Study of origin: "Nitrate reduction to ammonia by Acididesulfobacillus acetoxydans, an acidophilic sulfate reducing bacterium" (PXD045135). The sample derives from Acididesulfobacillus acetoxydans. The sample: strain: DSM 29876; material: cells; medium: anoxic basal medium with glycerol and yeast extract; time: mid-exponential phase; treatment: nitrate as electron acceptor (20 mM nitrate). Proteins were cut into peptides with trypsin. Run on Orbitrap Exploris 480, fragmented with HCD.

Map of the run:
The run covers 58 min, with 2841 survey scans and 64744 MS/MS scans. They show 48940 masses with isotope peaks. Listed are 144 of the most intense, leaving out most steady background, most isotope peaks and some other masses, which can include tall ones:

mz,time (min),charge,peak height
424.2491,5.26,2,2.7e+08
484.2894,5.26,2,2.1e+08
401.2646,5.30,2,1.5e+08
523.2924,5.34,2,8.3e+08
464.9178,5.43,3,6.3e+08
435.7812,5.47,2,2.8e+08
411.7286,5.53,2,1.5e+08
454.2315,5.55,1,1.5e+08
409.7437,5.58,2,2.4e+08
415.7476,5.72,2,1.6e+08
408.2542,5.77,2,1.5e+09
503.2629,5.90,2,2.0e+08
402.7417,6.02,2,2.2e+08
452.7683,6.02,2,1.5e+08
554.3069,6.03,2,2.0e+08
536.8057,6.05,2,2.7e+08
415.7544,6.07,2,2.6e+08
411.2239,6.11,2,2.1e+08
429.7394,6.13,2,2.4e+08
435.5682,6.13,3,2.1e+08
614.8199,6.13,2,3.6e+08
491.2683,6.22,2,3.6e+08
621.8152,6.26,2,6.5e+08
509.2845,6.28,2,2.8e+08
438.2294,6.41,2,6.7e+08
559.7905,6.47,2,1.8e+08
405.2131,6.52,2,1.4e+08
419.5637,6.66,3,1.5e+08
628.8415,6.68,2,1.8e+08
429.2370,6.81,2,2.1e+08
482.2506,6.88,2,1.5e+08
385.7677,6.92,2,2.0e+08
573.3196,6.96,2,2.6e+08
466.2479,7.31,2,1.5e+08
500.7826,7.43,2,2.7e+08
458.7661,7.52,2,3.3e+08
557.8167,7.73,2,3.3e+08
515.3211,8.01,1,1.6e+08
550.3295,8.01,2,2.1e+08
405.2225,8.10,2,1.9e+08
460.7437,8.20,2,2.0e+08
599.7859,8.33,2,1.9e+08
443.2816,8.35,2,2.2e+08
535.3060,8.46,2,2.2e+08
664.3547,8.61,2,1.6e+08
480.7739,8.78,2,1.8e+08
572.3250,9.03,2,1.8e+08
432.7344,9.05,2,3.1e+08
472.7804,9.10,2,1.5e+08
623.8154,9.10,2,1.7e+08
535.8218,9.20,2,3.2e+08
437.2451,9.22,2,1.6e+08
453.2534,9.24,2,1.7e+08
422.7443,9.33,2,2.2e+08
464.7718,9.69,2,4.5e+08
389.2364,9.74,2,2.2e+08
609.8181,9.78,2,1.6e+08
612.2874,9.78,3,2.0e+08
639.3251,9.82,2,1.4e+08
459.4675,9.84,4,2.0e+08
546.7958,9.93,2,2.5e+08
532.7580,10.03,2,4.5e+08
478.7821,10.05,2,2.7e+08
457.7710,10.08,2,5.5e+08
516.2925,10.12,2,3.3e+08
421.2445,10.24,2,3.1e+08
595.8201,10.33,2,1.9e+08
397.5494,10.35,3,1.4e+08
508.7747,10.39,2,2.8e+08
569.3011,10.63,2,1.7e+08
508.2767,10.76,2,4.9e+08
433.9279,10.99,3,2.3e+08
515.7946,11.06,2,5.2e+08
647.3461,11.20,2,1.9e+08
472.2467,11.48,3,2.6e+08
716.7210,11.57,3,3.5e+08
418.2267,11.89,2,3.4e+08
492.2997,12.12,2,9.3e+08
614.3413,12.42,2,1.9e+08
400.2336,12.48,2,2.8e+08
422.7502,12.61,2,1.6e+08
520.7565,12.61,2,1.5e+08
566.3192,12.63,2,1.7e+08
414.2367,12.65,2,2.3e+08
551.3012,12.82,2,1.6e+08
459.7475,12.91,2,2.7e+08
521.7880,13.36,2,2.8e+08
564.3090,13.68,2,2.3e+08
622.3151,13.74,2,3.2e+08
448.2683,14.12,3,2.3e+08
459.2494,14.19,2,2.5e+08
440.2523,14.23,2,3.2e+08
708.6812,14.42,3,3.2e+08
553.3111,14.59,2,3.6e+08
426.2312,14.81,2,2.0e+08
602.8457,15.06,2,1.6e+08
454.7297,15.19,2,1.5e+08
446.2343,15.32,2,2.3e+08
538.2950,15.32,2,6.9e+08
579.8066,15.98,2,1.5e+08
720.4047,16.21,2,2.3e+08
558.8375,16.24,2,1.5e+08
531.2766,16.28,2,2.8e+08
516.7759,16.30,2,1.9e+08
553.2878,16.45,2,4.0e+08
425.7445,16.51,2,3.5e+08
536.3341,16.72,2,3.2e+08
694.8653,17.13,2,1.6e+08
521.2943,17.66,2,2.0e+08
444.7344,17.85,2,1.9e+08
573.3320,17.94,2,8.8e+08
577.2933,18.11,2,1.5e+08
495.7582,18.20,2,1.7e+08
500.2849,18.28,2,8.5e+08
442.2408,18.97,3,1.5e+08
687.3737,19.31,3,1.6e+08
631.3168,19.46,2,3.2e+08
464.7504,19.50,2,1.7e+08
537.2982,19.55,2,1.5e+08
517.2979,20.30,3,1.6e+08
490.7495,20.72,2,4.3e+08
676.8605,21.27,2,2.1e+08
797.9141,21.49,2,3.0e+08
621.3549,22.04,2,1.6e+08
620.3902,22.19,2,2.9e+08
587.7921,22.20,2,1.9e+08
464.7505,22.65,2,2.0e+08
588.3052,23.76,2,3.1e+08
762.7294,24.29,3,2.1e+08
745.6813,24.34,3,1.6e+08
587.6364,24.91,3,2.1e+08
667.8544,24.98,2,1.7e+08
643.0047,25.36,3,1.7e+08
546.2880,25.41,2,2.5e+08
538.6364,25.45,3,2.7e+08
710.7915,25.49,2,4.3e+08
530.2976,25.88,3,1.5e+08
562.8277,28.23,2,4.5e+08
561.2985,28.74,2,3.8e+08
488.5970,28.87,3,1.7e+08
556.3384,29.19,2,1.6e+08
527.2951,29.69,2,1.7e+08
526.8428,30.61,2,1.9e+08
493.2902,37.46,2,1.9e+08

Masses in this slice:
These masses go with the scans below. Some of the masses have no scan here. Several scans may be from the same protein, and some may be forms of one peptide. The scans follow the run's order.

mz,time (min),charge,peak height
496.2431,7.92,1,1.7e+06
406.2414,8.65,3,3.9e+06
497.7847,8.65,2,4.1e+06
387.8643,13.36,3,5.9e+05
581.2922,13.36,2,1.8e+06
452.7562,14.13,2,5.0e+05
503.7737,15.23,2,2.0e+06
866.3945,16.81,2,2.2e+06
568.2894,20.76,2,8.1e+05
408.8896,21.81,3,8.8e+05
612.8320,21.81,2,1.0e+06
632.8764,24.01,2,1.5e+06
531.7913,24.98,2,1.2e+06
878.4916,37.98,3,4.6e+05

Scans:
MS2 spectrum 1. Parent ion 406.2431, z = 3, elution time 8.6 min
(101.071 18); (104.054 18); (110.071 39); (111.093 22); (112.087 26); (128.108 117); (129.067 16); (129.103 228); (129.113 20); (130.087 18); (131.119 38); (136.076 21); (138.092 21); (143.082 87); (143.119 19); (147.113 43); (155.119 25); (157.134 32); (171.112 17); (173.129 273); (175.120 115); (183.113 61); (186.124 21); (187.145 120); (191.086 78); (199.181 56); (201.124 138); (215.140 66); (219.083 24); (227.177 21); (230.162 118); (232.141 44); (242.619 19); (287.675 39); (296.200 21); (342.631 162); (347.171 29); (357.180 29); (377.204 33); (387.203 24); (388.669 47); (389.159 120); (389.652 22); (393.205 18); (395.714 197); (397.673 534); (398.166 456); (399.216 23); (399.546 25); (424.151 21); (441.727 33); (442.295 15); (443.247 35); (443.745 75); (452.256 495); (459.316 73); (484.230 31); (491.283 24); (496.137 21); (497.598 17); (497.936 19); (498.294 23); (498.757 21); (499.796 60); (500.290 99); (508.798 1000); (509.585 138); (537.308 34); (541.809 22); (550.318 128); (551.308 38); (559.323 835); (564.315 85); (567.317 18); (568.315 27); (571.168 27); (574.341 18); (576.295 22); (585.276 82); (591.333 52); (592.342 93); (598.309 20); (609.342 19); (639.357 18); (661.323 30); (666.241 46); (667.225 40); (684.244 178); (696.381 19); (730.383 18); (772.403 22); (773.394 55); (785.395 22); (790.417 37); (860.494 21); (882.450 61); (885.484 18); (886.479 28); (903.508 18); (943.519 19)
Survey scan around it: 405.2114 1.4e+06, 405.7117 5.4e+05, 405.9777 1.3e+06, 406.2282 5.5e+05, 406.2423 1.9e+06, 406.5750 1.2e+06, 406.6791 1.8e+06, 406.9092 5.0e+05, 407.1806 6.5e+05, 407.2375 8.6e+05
Call: VTLLSEDKRR (firm, 99%)
Ions assigned: 508.80 is y(8)++, 559.32 is y(9)++, 452.26 is y(7)++, 173.13 is a(2), 395.71 is y(6)++, 201.12 is b(2), 550.32 is y(9)-H2O++, 187.15 is int TL-CO, 230.16 is y(3)++, 175.12 is y(1), 500.29 is y(8)-NH3++, 443.75 is b(8)++, 459.32 is y(3), 215.14 is int TL, 183.11 is b(2)-H2O, 499.80 is y(8)-H2O++, 199.18 is int LL-CO, 773.39 is y(6)-NH3, 287.68 is y(4)++, 790.42 is y(6), 443.25 is y(7)-H2O++, 112.09 is imm R-NH3, 387.20 is y(6)-NH3++, 772.40 is y(6)-H2O, 296.20 is b(3)-H2O, 227.18 is int LL, 129.11 is imm R, 574.34 is y(4), 885.48 is y(7)-H2O, 903.51 is y(7), 442.30 is y(3)-NH3
Probable co-eluting peptide: LQALKGQPTVTHDGR/4 at m/z 405.98, with 232.14 is y(2), 347.17 is y(3), 484.23 is y(4), 585.28 is y(5), 785.40 is y(7), 882.45 is y(8)

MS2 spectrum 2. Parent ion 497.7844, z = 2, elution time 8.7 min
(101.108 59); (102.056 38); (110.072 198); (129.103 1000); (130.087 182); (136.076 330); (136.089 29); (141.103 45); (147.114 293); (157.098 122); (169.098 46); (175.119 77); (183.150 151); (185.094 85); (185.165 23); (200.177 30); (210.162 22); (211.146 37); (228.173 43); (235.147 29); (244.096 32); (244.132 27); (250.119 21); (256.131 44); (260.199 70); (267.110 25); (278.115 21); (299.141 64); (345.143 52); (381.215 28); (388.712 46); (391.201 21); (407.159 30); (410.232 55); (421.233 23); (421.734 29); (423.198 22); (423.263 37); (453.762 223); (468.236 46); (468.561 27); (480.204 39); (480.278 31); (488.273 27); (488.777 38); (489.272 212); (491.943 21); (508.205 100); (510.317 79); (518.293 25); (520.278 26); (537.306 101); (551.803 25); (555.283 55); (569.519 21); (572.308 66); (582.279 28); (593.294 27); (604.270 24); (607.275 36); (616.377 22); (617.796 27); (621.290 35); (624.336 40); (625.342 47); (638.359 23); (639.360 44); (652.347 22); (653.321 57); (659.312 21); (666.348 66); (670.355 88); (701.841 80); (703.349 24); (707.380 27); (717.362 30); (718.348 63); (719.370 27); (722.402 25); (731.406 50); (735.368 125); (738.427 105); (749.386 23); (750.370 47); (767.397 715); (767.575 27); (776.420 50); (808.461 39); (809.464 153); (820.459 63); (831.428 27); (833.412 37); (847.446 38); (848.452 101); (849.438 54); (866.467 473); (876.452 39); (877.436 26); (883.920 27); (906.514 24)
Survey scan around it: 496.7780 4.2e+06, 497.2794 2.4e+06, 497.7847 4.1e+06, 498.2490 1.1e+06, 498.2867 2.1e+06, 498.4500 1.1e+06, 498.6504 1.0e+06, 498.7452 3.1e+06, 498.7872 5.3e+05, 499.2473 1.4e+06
Call: KVTENYLK (firm, 99%)
Ions assigned: 129.10 is y(1)-H2O, 767.40 is y(6), 866.47 is y(7), 136.08 is imm Y, 147.11 is y(1), 489.27 is precursor-NH3++, 130.09 is y(1)-NH3, 735.37 is b(6), 537.31 is y(4), 848.45 is b(7), 508.21 is int TENY, 260.20 is y(2), 572.31 is b(5), 666.35 is y(5), 718.35 is b(6)-NH3, 820.46 is a(7), 101.11 is a(1), 555.28 is b(5)-NH3, 849.44 is y(7)-NH3, 345.14 is int TEN, 750.37 is y(6)-NH3, 228.17 is b(2), 488.78 is precursor-H2O++, 102.06 is imm E, 423.26 is y(3), 211.15 is b(2)-NH3, 244.10 is int EN, 200.18 is a(2), 717.36 is b(6)-H2O, 407.16 is int ENY, 831.43 is b(7)-NH3, 707.38 is a(6), 520.28 is y(4)-NH3, 749.39 is y(6)-H2O, 210.16 is b(2)-H2O, 391.20 is int NYL, 278.12 is int NY, 250.12 is int NY-CO

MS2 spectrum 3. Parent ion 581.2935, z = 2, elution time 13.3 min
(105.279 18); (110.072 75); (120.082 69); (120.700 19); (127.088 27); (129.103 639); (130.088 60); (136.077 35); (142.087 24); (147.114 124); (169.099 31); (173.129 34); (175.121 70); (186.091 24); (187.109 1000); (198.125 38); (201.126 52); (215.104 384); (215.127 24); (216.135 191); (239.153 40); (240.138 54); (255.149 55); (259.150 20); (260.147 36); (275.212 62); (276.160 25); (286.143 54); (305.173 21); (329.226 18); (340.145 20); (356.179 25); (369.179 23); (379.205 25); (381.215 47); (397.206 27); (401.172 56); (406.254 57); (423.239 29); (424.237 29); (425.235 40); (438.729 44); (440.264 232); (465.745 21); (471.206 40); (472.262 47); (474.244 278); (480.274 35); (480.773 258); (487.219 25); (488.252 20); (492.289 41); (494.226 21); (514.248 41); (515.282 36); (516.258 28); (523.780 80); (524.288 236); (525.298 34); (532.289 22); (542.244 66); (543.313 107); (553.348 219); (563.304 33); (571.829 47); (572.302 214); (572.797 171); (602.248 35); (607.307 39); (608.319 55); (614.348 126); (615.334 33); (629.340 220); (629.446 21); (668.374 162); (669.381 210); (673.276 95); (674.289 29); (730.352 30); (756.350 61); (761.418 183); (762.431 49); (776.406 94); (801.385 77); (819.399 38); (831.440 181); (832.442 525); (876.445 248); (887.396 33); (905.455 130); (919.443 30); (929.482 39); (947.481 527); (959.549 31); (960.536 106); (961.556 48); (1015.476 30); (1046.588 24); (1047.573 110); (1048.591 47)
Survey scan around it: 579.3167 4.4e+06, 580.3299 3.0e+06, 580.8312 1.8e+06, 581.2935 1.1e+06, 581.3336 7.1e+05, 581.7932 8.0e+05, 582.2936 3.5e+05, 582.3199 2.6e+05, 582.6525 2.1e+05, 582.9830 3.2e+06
Call: DVADFAHMKK (firm, 99%)
Ions assigned: 187.11 is a(2), 129.10 is y(1)-H2O, 947.48 is y(8), 215.10 is b(2), 474.24 is y(8)++, 876.45 is y(7), 761.42 is y(6), 614.35 is y(5), 147.11 is y(1), 543.31 is y(4), 523.78 is y(9)++, 110.07 is imm H, 120.08 is imm F, 275.21 is y(2), 756.35 is b(7), 130.09 is y(1)-NH3, 406.25 is y(3), 401.17 is b(4), 286.14 is b(3), 381.22 is y(6)++, 438.73 is y(7)++, 471.21 is int DFAH, 929.48 is y(8)-H2O, 525.30 is y(4)-H2O, 887.40 is b(8), 1015.48 is b(9), 397.21 is int HMK, 487.22 is int FAHM, 340.15 is int AHM
Probable co-eluting peptide: ISKYDLPAPR/2 at m/z 580.33, with 175.12 is y(1), 201.13 is b(2), 440.26 is y(4), 492.29 is b(4), 553.35 is y(5), 668.37 is y(6), 831.44 is y(7)

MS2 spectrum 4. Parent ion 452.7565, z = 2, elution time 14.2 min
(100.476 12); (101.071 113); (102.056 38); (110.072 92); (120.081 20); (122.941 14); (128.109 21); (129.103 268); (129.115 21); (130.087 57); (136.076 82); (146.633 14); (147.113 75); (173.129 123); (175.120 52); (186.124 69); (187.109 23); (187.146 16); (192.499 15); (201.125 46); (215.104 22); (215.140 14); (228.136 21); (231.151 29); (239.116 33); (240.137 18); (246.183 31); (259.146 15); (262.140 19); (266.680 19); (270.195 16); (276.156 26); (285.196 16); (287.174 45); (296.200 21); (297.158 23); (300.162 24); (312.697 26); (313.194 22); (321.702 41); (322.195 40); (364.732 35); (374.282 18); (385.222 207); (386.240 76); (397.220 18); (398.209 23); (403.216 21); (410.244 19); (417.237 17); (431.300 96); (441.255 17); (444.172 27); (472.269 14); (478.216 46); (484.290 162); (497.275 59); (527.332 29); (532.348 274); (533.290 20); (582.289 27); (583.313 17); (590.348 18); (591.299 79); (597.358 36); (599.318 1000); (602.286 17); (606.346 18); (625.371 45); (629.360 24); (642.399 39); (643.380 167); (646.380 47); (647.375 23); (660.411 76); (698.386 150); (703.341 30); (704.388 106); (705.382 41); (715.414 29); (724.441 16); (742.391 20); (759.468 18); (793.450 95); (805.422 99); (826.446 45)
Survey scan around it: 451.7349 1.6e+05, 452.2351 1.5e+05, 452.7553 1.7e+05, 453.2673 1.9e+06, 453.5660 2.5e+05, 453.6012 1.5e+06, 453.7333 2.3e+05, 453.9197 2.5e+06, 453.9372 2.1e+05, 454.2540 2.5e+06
Against scan 1, this peptide measures about 312.21 Da lighter. The peaks in common include scan 1's b(2). Shifted by that mass, divided by the ion's charge: that scan's y(6) to 478.22 (y(4) here), y(7) to 591.30 (y(5) here), y(9)++ to 403.22 (y(7)++ here).
Call: VTLLSEDK (good, 90%)
Ions assigned: 129.10 is y(1)-H2O, 173.13 is a(2), 704.39 is y(6), 805.42 is y(7), 591.30 is y(5), 147.11 is y(1), 130.09 is y(1)-NH3, 478.22 is y(4), 201.13 is b(2), 102.06 is imm E, 296.20 is b(3)-H2O, 403.22 is y(7)++, 262.14 is y(2)
Probable co-eluting peptide: RIDVDVQTGKVK/3 at m/z 453.27, with 246.18 is y(2), 270.20 is b(2), 385.22 is b(3), 431.30 is y(4), 484.29 is b(4), 532.35 is y(5), 599.32 is b(5), 698.39 is b(6), 826.45 is b(7)

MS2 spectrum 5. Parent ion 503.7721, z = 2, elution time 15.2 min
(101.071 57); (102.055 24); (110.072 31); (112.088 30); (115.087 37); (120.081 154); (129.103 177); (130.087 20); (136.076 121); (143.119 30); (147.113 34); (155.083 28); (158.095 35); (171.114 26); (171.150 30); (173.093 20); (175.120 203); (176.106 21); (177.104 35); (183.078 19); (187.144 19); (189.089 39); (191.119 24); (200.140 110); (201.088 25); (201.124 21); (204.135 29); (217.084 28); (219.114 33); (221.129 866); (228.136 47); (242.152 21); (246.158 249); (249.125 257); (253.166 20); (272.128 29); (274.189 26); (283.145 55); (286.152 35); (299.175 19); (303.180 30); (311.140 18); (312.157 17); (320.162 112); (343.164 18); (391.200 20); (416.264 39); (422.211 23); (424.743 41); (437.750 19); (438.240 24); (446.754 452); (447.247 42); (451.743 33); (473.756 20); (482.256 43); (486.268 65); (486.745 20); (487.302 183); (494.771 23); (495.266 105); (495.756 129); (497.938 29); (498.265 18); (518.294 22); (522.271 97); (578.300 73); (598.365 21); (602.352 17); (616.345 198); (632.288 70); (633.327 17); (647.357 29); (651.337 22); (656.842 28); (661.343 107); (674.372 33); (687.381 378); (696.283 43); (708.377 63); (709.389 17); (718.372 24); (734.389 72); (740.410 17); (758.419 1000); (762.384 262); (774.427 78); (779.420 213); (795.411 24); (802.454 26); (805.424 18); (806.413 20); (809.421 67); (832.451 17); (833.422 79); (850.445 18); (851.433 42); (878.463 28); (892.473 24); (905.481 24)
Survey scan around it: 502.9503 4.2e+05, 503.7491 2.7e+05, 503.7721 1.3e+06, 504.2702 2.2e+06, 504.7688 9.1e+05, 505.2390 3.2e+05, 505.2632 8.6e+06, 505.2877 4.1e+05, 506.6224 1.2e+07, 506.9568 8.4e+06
Call: TFAAEAIQR (firm, 99%)
Ions assigned: 758.42 is y(7), 221.13 is a(2), 687.38 is y(6), 249.13 is b(2), 175.12 is y(1), 616.35 is y(5), 487.30 is y(4), 120.08 is imm F, 320.16 is b(3), 101.07 is imm Q, 416.26 is y(3), 158.10 is y(1)-NH3, 286.15 is y(2)-NH3, 219.11 is int FA, 303.18 is y(2), 112.09 is imm R-NH3, 272.13 is int AAE, 201.09 is int AE, 191.12 is int FA-CO, 102.06 is imm E, 905.48 is y(8), 494.77 is precursor-H2O++, 242.15 is int IQ, 173.09 is int AE-CO, 391.20 is b(4), 183.08 is int AE-H2O, 343.16 is int AAEA, 740.41 is y(7)-H2O
Probable co-eluting peptide: DTLRFEAR/2 at m/z 504.27, with 217.08 is b(2), 246.16 is y(2), 486.27 is b(4), 522.27 is y(4), 762.38 is b(6), 833.42 is b(7)

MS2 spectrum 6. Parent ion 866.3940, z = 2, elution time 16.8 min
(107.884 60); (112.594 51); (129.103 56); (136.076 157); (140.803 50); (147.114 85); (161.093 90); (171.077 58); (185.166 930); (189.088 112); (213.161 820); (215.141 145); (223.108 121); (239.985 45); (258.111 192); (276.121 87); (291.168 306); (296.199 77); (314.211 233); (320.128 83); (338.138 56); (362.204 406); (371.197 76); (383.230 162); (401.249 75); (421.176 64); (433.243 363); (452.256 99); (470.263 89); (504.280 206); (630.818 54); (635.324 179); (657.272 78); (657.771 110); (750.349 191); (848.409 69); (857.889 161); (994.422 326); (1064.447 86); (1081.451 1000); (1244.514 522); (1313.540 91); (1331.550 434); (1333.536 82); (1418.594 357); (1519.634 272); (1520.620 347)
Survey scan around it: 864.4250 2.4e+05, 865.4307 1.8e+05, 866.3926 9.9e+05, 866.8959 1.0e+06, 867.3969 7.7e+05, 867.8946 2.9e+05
Call: VLTSSYSEDDMAAAGSK (firm, 99%)
Ions assigned: 1081.45 is y(11), 185.17 is a(2), 213.16 is b(2), 1244.51 is y(12), 1331.55 is y(13), 362.20 is y(4), 433.24 is y(5), 1418.59 is y(14), 994.42 is y(10), 291.17 is y(3), 1519.63 is y(15), 314.21 is b(3), 504.28 is y(6), 258.11 is int TSS-H2O, 750.35 is y(8), 635.32 is y(7), 383.23 is b(4)-H2O, 857.89 is precursor-NH3++, 136.08 is imm Y, 215.14 is int LT, 189.09 is int TS, 657.77 is y(13)-NH3++, 1313.54 is y(13)-H2O, 161.09 is int TS-CO, 470.26 is b(5)-H2O, 276.12 is int TSS, 147.11 is y(1), 320.13 is int SSY-H2O, 657.27 is y(13)-H2O++, 296.20 is b(3)-H2O, 171.08 is int TS-H2O, 129.10 is y(1)-H2O, 338.14 is int SSY

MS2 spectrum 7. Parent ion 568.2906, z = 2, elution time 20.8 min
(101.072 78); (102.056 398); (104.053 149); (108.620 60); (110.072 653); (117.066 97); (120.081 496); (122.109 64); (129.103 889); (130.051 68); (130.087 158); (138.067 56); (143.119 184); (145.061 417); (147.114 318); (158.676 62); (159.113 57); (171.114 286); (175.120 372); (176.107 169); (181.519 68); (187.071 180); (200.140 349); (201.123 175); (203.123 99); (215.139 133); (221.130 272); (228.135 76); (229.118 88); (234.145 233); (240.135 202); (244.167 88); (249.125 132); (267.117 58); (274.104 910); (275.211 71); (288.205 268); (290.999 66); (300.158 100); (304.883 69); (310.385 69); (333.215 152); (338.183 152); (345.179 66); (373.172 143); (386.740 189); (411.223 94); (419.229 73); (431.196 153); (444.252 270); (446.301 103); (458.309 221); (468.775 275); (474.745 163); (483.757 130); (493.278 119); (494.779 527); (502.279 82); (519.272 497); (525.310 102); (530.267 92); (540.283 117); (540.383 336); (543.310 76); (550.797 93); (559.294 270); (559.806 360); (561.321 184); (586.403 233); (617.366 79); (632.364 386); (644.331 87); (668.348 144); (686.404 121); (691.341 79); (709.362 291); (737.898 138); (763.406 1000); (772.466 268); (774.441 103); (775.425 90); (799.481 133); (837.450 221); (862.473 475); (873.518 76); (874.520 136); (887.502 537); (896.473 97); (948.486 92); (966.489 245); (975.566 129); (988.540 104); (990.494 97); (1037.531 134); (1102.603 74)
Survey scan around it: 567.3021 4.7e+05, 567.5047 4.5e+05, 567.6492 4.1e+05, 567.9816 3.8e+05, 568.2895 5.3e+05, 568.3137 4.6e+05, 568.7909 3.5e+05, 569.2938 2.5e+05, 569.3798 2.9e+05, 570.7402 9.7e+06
Call: SGEVMADLVSK (firm, 99%)
Ions assigned: 763.41 is y(7), 274.10 is b(3), 129.10 is y(1)-H2O, 862.47 is y(8), 145.06 is b(2), 102.06 is imm E, 632.36 is y(6), 147.11 is y(1), 234.15 is y(2), 561.32 is y(5), 130.09 is y(1)-NH3, 431.20 is int EVMA, 333.22 is y(3), 104.05 is imm M, 373.17 is b(4), 446.30 is y(4), 300.16 is int ADL, 117.07 is a(2), 543.31 is y(5)-H2O, 345.18 is a(4)

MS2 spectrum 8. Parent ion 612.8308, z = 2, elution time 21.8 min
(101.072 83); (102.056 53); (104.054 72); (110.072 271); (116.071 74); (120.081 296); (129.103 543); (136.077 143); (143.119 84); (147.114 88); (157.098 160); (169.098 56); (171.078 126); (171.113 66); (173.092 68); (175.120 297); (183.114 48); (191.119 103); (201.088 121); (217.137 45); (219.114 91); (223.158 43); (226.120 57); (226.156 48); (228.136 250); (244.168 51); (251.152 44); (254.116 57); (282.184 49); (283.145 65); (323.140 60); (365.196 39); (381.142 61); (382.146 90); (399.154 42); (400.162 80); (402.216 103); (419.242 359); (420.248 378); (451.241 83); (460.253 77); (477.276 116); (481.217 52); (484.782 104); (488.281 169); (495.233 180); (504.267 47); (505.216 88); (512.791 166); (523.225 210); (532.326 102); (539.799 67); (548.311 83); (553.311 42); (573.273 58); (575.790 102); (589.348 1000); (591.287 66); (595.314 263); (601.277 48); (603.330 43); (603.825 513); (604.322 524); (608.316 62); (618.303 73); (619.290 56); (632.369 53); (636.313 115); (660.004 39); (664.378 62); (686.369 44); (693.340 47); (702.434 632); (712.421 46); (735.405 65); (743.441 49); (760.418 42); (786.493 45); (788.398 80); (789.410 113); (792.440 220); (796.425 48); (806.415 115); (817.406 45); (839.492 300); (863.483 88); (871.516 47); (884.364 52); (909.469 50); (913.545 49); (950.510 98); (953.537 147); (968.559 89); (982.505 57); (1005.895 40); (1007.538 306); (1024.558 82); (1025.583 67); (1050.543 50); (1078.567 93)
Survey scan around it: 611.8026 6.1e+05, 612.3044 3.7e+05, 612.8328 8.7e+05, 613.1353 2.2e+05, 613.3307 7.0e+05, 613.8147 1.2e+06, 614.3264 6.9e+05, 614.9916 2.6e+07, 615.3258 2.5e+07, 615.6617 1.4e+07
Call: EAANHLGLPFR (firm, 99%)
Ions assigned: 589.35 is y(5), 702.43 is y(6), 604.32 is precursor-NH3++, 603.83 is precursor-H2O++, 420.25 is y(7)++, 419.24 is y(3), 1007.54 is y(9)-NH3, 839.49 is y(7), 175.12 is y(1), 120.08 is imm F, 110.07 is imm H, 523.23 is b(5), 495.23 is a(5), 512.79 is y(9)++, 953.54 is y(8), 201.09 is b(2), 477.28 is y(8)++, 806.42 is b(8), 636.31 is b(6), 402.22 is y(3)-NH3, 532.33 is y(4), 505.22 is b(5)-H2O, 143.12 is int LG-CO, 548.31 is y(10)++, 618.30 is b(6)-H2O, 173.09 is a(2), 539.80 is y(10)-NH3++, 171.11 is int LG, 608.32 is a(6), 254.12 is b(3)-H2O, 619.29 is b(6)-NH3, 102.06 is a(1), 1050.54 is b(10), 693.34 is b(7), 251.15 is int HL, 223.16 is int HL-CO, 365.20 is int NHL
Probable co-eluting peptide: FAGSAGAQVYVR/2 at m/z 613.32, with 219.11 is b(2), 664.38 is y(5), 792.44 is y(7), 863.48 is y(8), 950.51 is y(9), 1078.57 is y(11)

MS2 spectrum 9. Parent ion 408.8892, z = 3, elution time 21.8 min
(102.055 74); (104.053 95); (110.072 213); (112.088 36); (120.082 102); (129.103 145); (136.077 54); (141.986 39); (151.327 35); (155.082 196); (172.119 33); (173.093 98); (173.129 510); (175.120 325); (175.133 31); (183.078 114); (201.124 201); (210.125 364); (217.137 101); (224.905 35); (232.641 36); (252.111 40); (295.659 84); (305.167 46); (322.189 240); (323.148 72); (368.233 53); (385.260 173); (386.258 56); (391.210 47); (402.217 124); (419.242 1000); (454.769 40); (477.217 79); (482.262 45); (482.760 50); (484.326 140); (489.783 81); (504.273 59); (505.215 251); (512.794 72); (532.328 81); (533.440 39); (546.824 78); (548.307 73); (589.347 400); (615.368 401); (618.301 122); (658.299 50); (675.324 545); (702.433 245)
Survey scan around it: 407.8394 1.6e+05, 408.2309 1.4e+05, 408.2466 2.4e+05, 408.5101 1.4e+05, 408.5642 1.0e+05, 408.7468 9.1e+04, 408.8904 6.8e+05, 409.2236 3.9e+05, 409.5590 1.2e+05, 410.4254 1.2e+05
Same neutral mass as scan 8, in a different charge state and at about the same time. The peaks in common include that scan's y(1), y(3), y(4), y(5), y(6), y(9)++ and y(10)++.
Call: EAANHLGLPFR (firm, 99%)
Ions assigned: 419.24 is y(3), 675.32 is b(7)-H2O, 589.35 is y(5), 210.13 is y(3)++, 175.12 is y(1), 505.22 is b(5)-H2O, 702.43 is y(6), 322.19 is y(2), 110.07 is imm H, 402.22 is y(3)-NH3, 618.30 is b(6)-H2O, 183.08 is b(2)-H2O, 120.08 is imm F, 173.09 is a(2), 532.33 is y(4), 102.06 is a(1), 548.31 is y(10)++, 323.15 is int ANH, 512.79 is y(9)++, 504.27 is y(9)-NH3++, 252.11 is int NH, 112.09 is imm R-NH3

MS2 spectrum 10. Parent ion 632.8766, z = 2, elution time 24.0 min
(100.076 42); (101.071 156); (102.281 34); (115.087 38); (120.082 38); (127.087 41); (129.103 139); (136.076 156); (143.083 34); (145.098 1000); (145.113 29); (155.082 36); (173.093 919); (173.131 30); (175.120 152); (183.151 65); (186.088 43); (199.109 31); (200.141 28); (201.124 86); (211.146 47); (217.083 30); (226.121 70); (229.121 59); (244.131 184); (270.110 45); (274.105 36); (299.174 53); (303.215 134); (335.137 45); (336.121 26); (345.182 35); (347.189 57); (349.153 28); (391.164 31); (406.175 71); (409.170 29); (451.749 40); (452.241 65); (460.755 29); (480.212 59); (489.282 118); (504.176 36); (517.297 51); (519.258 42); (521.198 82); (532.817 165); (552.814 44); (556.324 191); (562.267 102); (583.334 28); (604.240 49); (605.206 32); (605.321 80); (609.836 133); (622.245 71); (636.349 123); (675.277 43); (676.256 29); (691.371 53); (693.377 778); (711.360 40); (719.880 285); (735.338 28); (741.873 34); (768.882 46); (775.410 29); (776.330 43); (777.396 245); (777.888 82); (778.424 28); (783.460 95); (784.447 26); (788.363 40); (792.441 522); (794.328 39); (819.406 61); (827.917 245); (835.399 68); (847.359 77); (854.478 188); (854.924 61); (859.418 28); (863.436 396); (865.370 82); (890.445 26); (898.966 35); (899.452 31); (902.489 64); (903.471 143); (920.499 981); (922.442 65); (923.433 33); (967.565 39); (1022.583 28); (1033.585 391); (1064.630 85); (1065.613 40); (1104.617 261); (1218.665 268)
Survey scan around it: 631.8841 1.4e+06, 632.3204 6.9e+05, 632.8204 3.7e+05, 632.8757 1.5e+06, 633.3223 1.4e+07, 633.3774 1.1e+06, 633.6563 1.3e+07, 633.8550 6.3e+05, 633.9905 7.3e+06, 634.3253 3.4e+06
Call: VTPLANLPAVNR (good, 90%)
Ions assigned: 556.32 is y(5), 854.48 is y(8), 532.82 is y(10)++, 175.12 is y(1), 783.46 is y(7), 201.12 is b(2), 1064.63 is y(10), 967.57 is y(9), 173.13 is a(2), 583.33 is y(11)++
Probable co-eluting peptide: TAATDGYNAIQVGFGEKR/3 at m/z 633.32, with 173.09 is b(2), 244.13 is b(3), 303.22 is y(2), 489.28 is y(4), 636.35 is y(5), 693.38 is y(6), 792.44 is y(7), 865.37 is b(9), 920.50 is y(8), 1033.59 is y(9), 1104.62 is y(10), 1218.67 is y(11)

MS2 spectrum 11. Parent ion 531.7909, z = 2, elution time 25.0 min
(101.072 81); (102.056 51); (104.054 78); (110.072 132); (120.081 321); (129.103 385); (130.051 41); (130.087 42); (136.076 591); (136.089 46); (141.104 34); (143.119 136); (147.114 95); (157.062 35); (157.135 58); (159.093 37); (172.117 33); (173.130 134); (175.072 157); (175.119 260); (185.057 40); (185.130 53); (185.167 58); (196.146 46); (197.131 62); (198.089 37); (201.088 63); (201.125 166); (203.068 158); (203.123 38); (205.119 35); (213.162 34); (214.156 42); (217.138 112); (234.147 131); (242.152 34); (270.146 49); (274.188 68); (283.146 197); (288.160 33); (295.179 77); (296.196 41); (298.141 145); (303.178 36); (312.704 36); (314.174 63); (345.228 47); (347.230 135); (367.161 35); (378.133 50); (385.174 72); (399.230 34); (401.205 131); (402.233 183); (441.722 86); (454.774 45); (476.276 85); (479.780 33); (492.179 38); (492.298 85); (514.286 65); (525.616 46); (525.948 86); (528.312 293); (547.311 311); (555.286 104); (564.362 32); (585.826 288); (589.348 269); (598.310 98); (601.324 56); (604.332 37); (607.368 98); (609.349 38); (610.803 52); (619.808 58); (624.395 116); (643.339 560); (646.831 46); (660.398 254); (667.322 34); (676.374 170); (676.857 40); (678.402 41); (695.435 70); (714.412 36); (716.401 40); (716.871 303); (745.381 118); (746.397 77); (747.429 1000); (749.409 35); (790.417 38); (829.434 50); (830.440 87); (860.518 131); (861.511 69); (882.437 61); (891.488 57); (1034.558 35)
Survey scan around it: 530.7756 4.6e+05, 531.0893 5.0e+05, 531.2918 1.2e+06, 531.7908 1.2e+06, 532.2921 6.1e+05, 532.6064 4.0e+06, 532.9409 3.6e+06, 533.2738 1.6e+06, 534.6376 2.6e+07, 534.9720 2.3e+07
Call: DSISLAELSK (firm, 99%)
Ions assigned: 747.43 is y(7), 129.10 is y(1)-H2O, 547.31 is y(5), 660.40 is y(6), 203.07 is b(2), 175.07 is a(2), 298.14 is b(3)-H2O, 347.23 is y(3), 401.21 is int SLAE, 860.52 is y(8), 234.15 is y(2), 147.11 is y(1), 476.28 is y(4), 385.17 is b(4)-H2O, 314.17 is int LAE, 102.06 is imm E, 829.43 is b(8), 130.09 is y(1)-NH3, 185.06 is b(2)-H2O, 288.16 is a(3)

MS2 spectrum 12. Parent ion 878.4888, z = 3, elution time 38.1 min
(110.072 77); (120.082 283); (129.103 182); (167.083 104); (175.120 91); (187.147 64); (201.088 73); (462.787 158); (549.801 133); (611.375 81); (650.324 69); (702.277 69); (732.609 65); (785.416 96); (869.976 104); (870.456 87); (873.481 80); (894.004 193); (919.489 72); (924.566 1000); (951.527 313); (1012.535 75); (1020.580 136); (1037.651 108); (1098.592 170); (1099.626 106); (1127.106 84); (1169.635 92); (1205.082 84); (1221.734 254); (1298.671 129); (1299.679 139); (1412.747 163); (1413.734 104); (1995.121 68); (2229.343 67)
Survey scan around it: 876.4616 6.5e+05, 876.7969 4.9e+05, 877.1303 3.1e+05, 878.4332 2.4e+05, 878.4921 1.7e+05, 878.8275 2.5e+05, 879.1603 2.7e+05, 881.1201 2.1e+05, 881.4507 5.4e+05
Call: VIRPEGDLAFAENPSLPAQIAGVLR (good, 90%)
Ions assigned: 924.57 is y(9), 951.53 is b(9), 120.08 is imm F, 1221.73 is y(12), 1098.59 is b(10), 462.79 is y(9)++, 1299.68 is b(12) iso1, 549.80 is b(10)++, 1298.67 is b(12), 1037.65 is y(10), 1169.64 is b(11), 175.12 is y(1), 611.38 is y(12)++, 201.09 is int AE

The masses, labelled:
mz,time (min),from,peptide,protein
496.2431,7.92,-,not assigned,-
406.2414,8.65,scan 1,VTLLSEDKRR,HTH-type transcriptional regulator CysL (A0A8S0XAH7)
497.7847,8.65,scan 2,KVTENYLK,HTH-type transcriptional regulator CysL (A0A8S0XAH7)
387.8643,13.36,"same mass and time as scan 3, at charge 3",DVADFAHMKK,5-dehydro-4-deoxy-D-glucuronate isomerase (A0A8S0WA91)
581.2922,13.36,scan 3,DVADFAHMKK,5-dehydro-4-deoxy-D-glucuronate isomerase (A0A8S0WA91)
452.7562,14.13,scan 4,VTLLSEDK,HTH-type transcriptional regulator CysL (A0A8S0XAH7)
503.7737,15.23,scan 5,TFAAEAIQR,Cobalamin biosynthesis protein CbiG (A0A8S0Y3B3)
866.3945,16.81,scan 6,VLTSSYSEDDMAAAGSK,HTH-type transcriptional regulator CysL (A0A8S0XAH7)
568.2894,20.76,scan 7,SGEVMADLVSK,P-loop containing nucleoside triphosphate hydrolase (A0A8S0VVQ9)
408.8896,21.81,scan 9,EAANHLGLPFR,Cobalamin biosynthesis protein CbiG (A0A8S0Y3B3)
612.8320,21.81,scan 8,EAANHLGLPFR,Cobalamin biosynthesis protein CbiG (A0A8S0Y3B3)
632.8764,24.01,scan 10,VTPLANLPAVNR,Cobalamin biosynthesis protein CbiG (A0A8S0Y3B3)
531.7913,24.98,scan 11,DSISLAELSK,HTH-type transcriptional regulator CysL (A0A8S0XAH7)
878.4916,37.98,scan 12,VIRPEGDLAFAENPSLPAQIAGVLR,P-loop containing nucleoside triphosphate hydrolase (A0A8S0VVQ9)

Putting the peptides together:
- Scans 1, 2, 4, 6 and 11: 5 peptides of HTH-type transcriptional regulator CysL (DEACI_0455, A0A8S0XAH7). These scans cover residues 82-91, 180-189, 203-210 and 305-321 of its 327 residues.
- Scans 5, 8, 9 and 10: 3 peptides of Cobalamin biosynthesis protein CbiG (DEACI_2576, A0A8S0Y3B3). These scans cover residues 149-160 and 354-373 of its 440 residues.
- Scans 7 and 12: 2 peptides of P-loop containing nucleoside triphosphate hydrolase (DEACI_0619, A0A8S0VVQ9). These scans cover residues 73-97 and 184-194 of its 237 residues.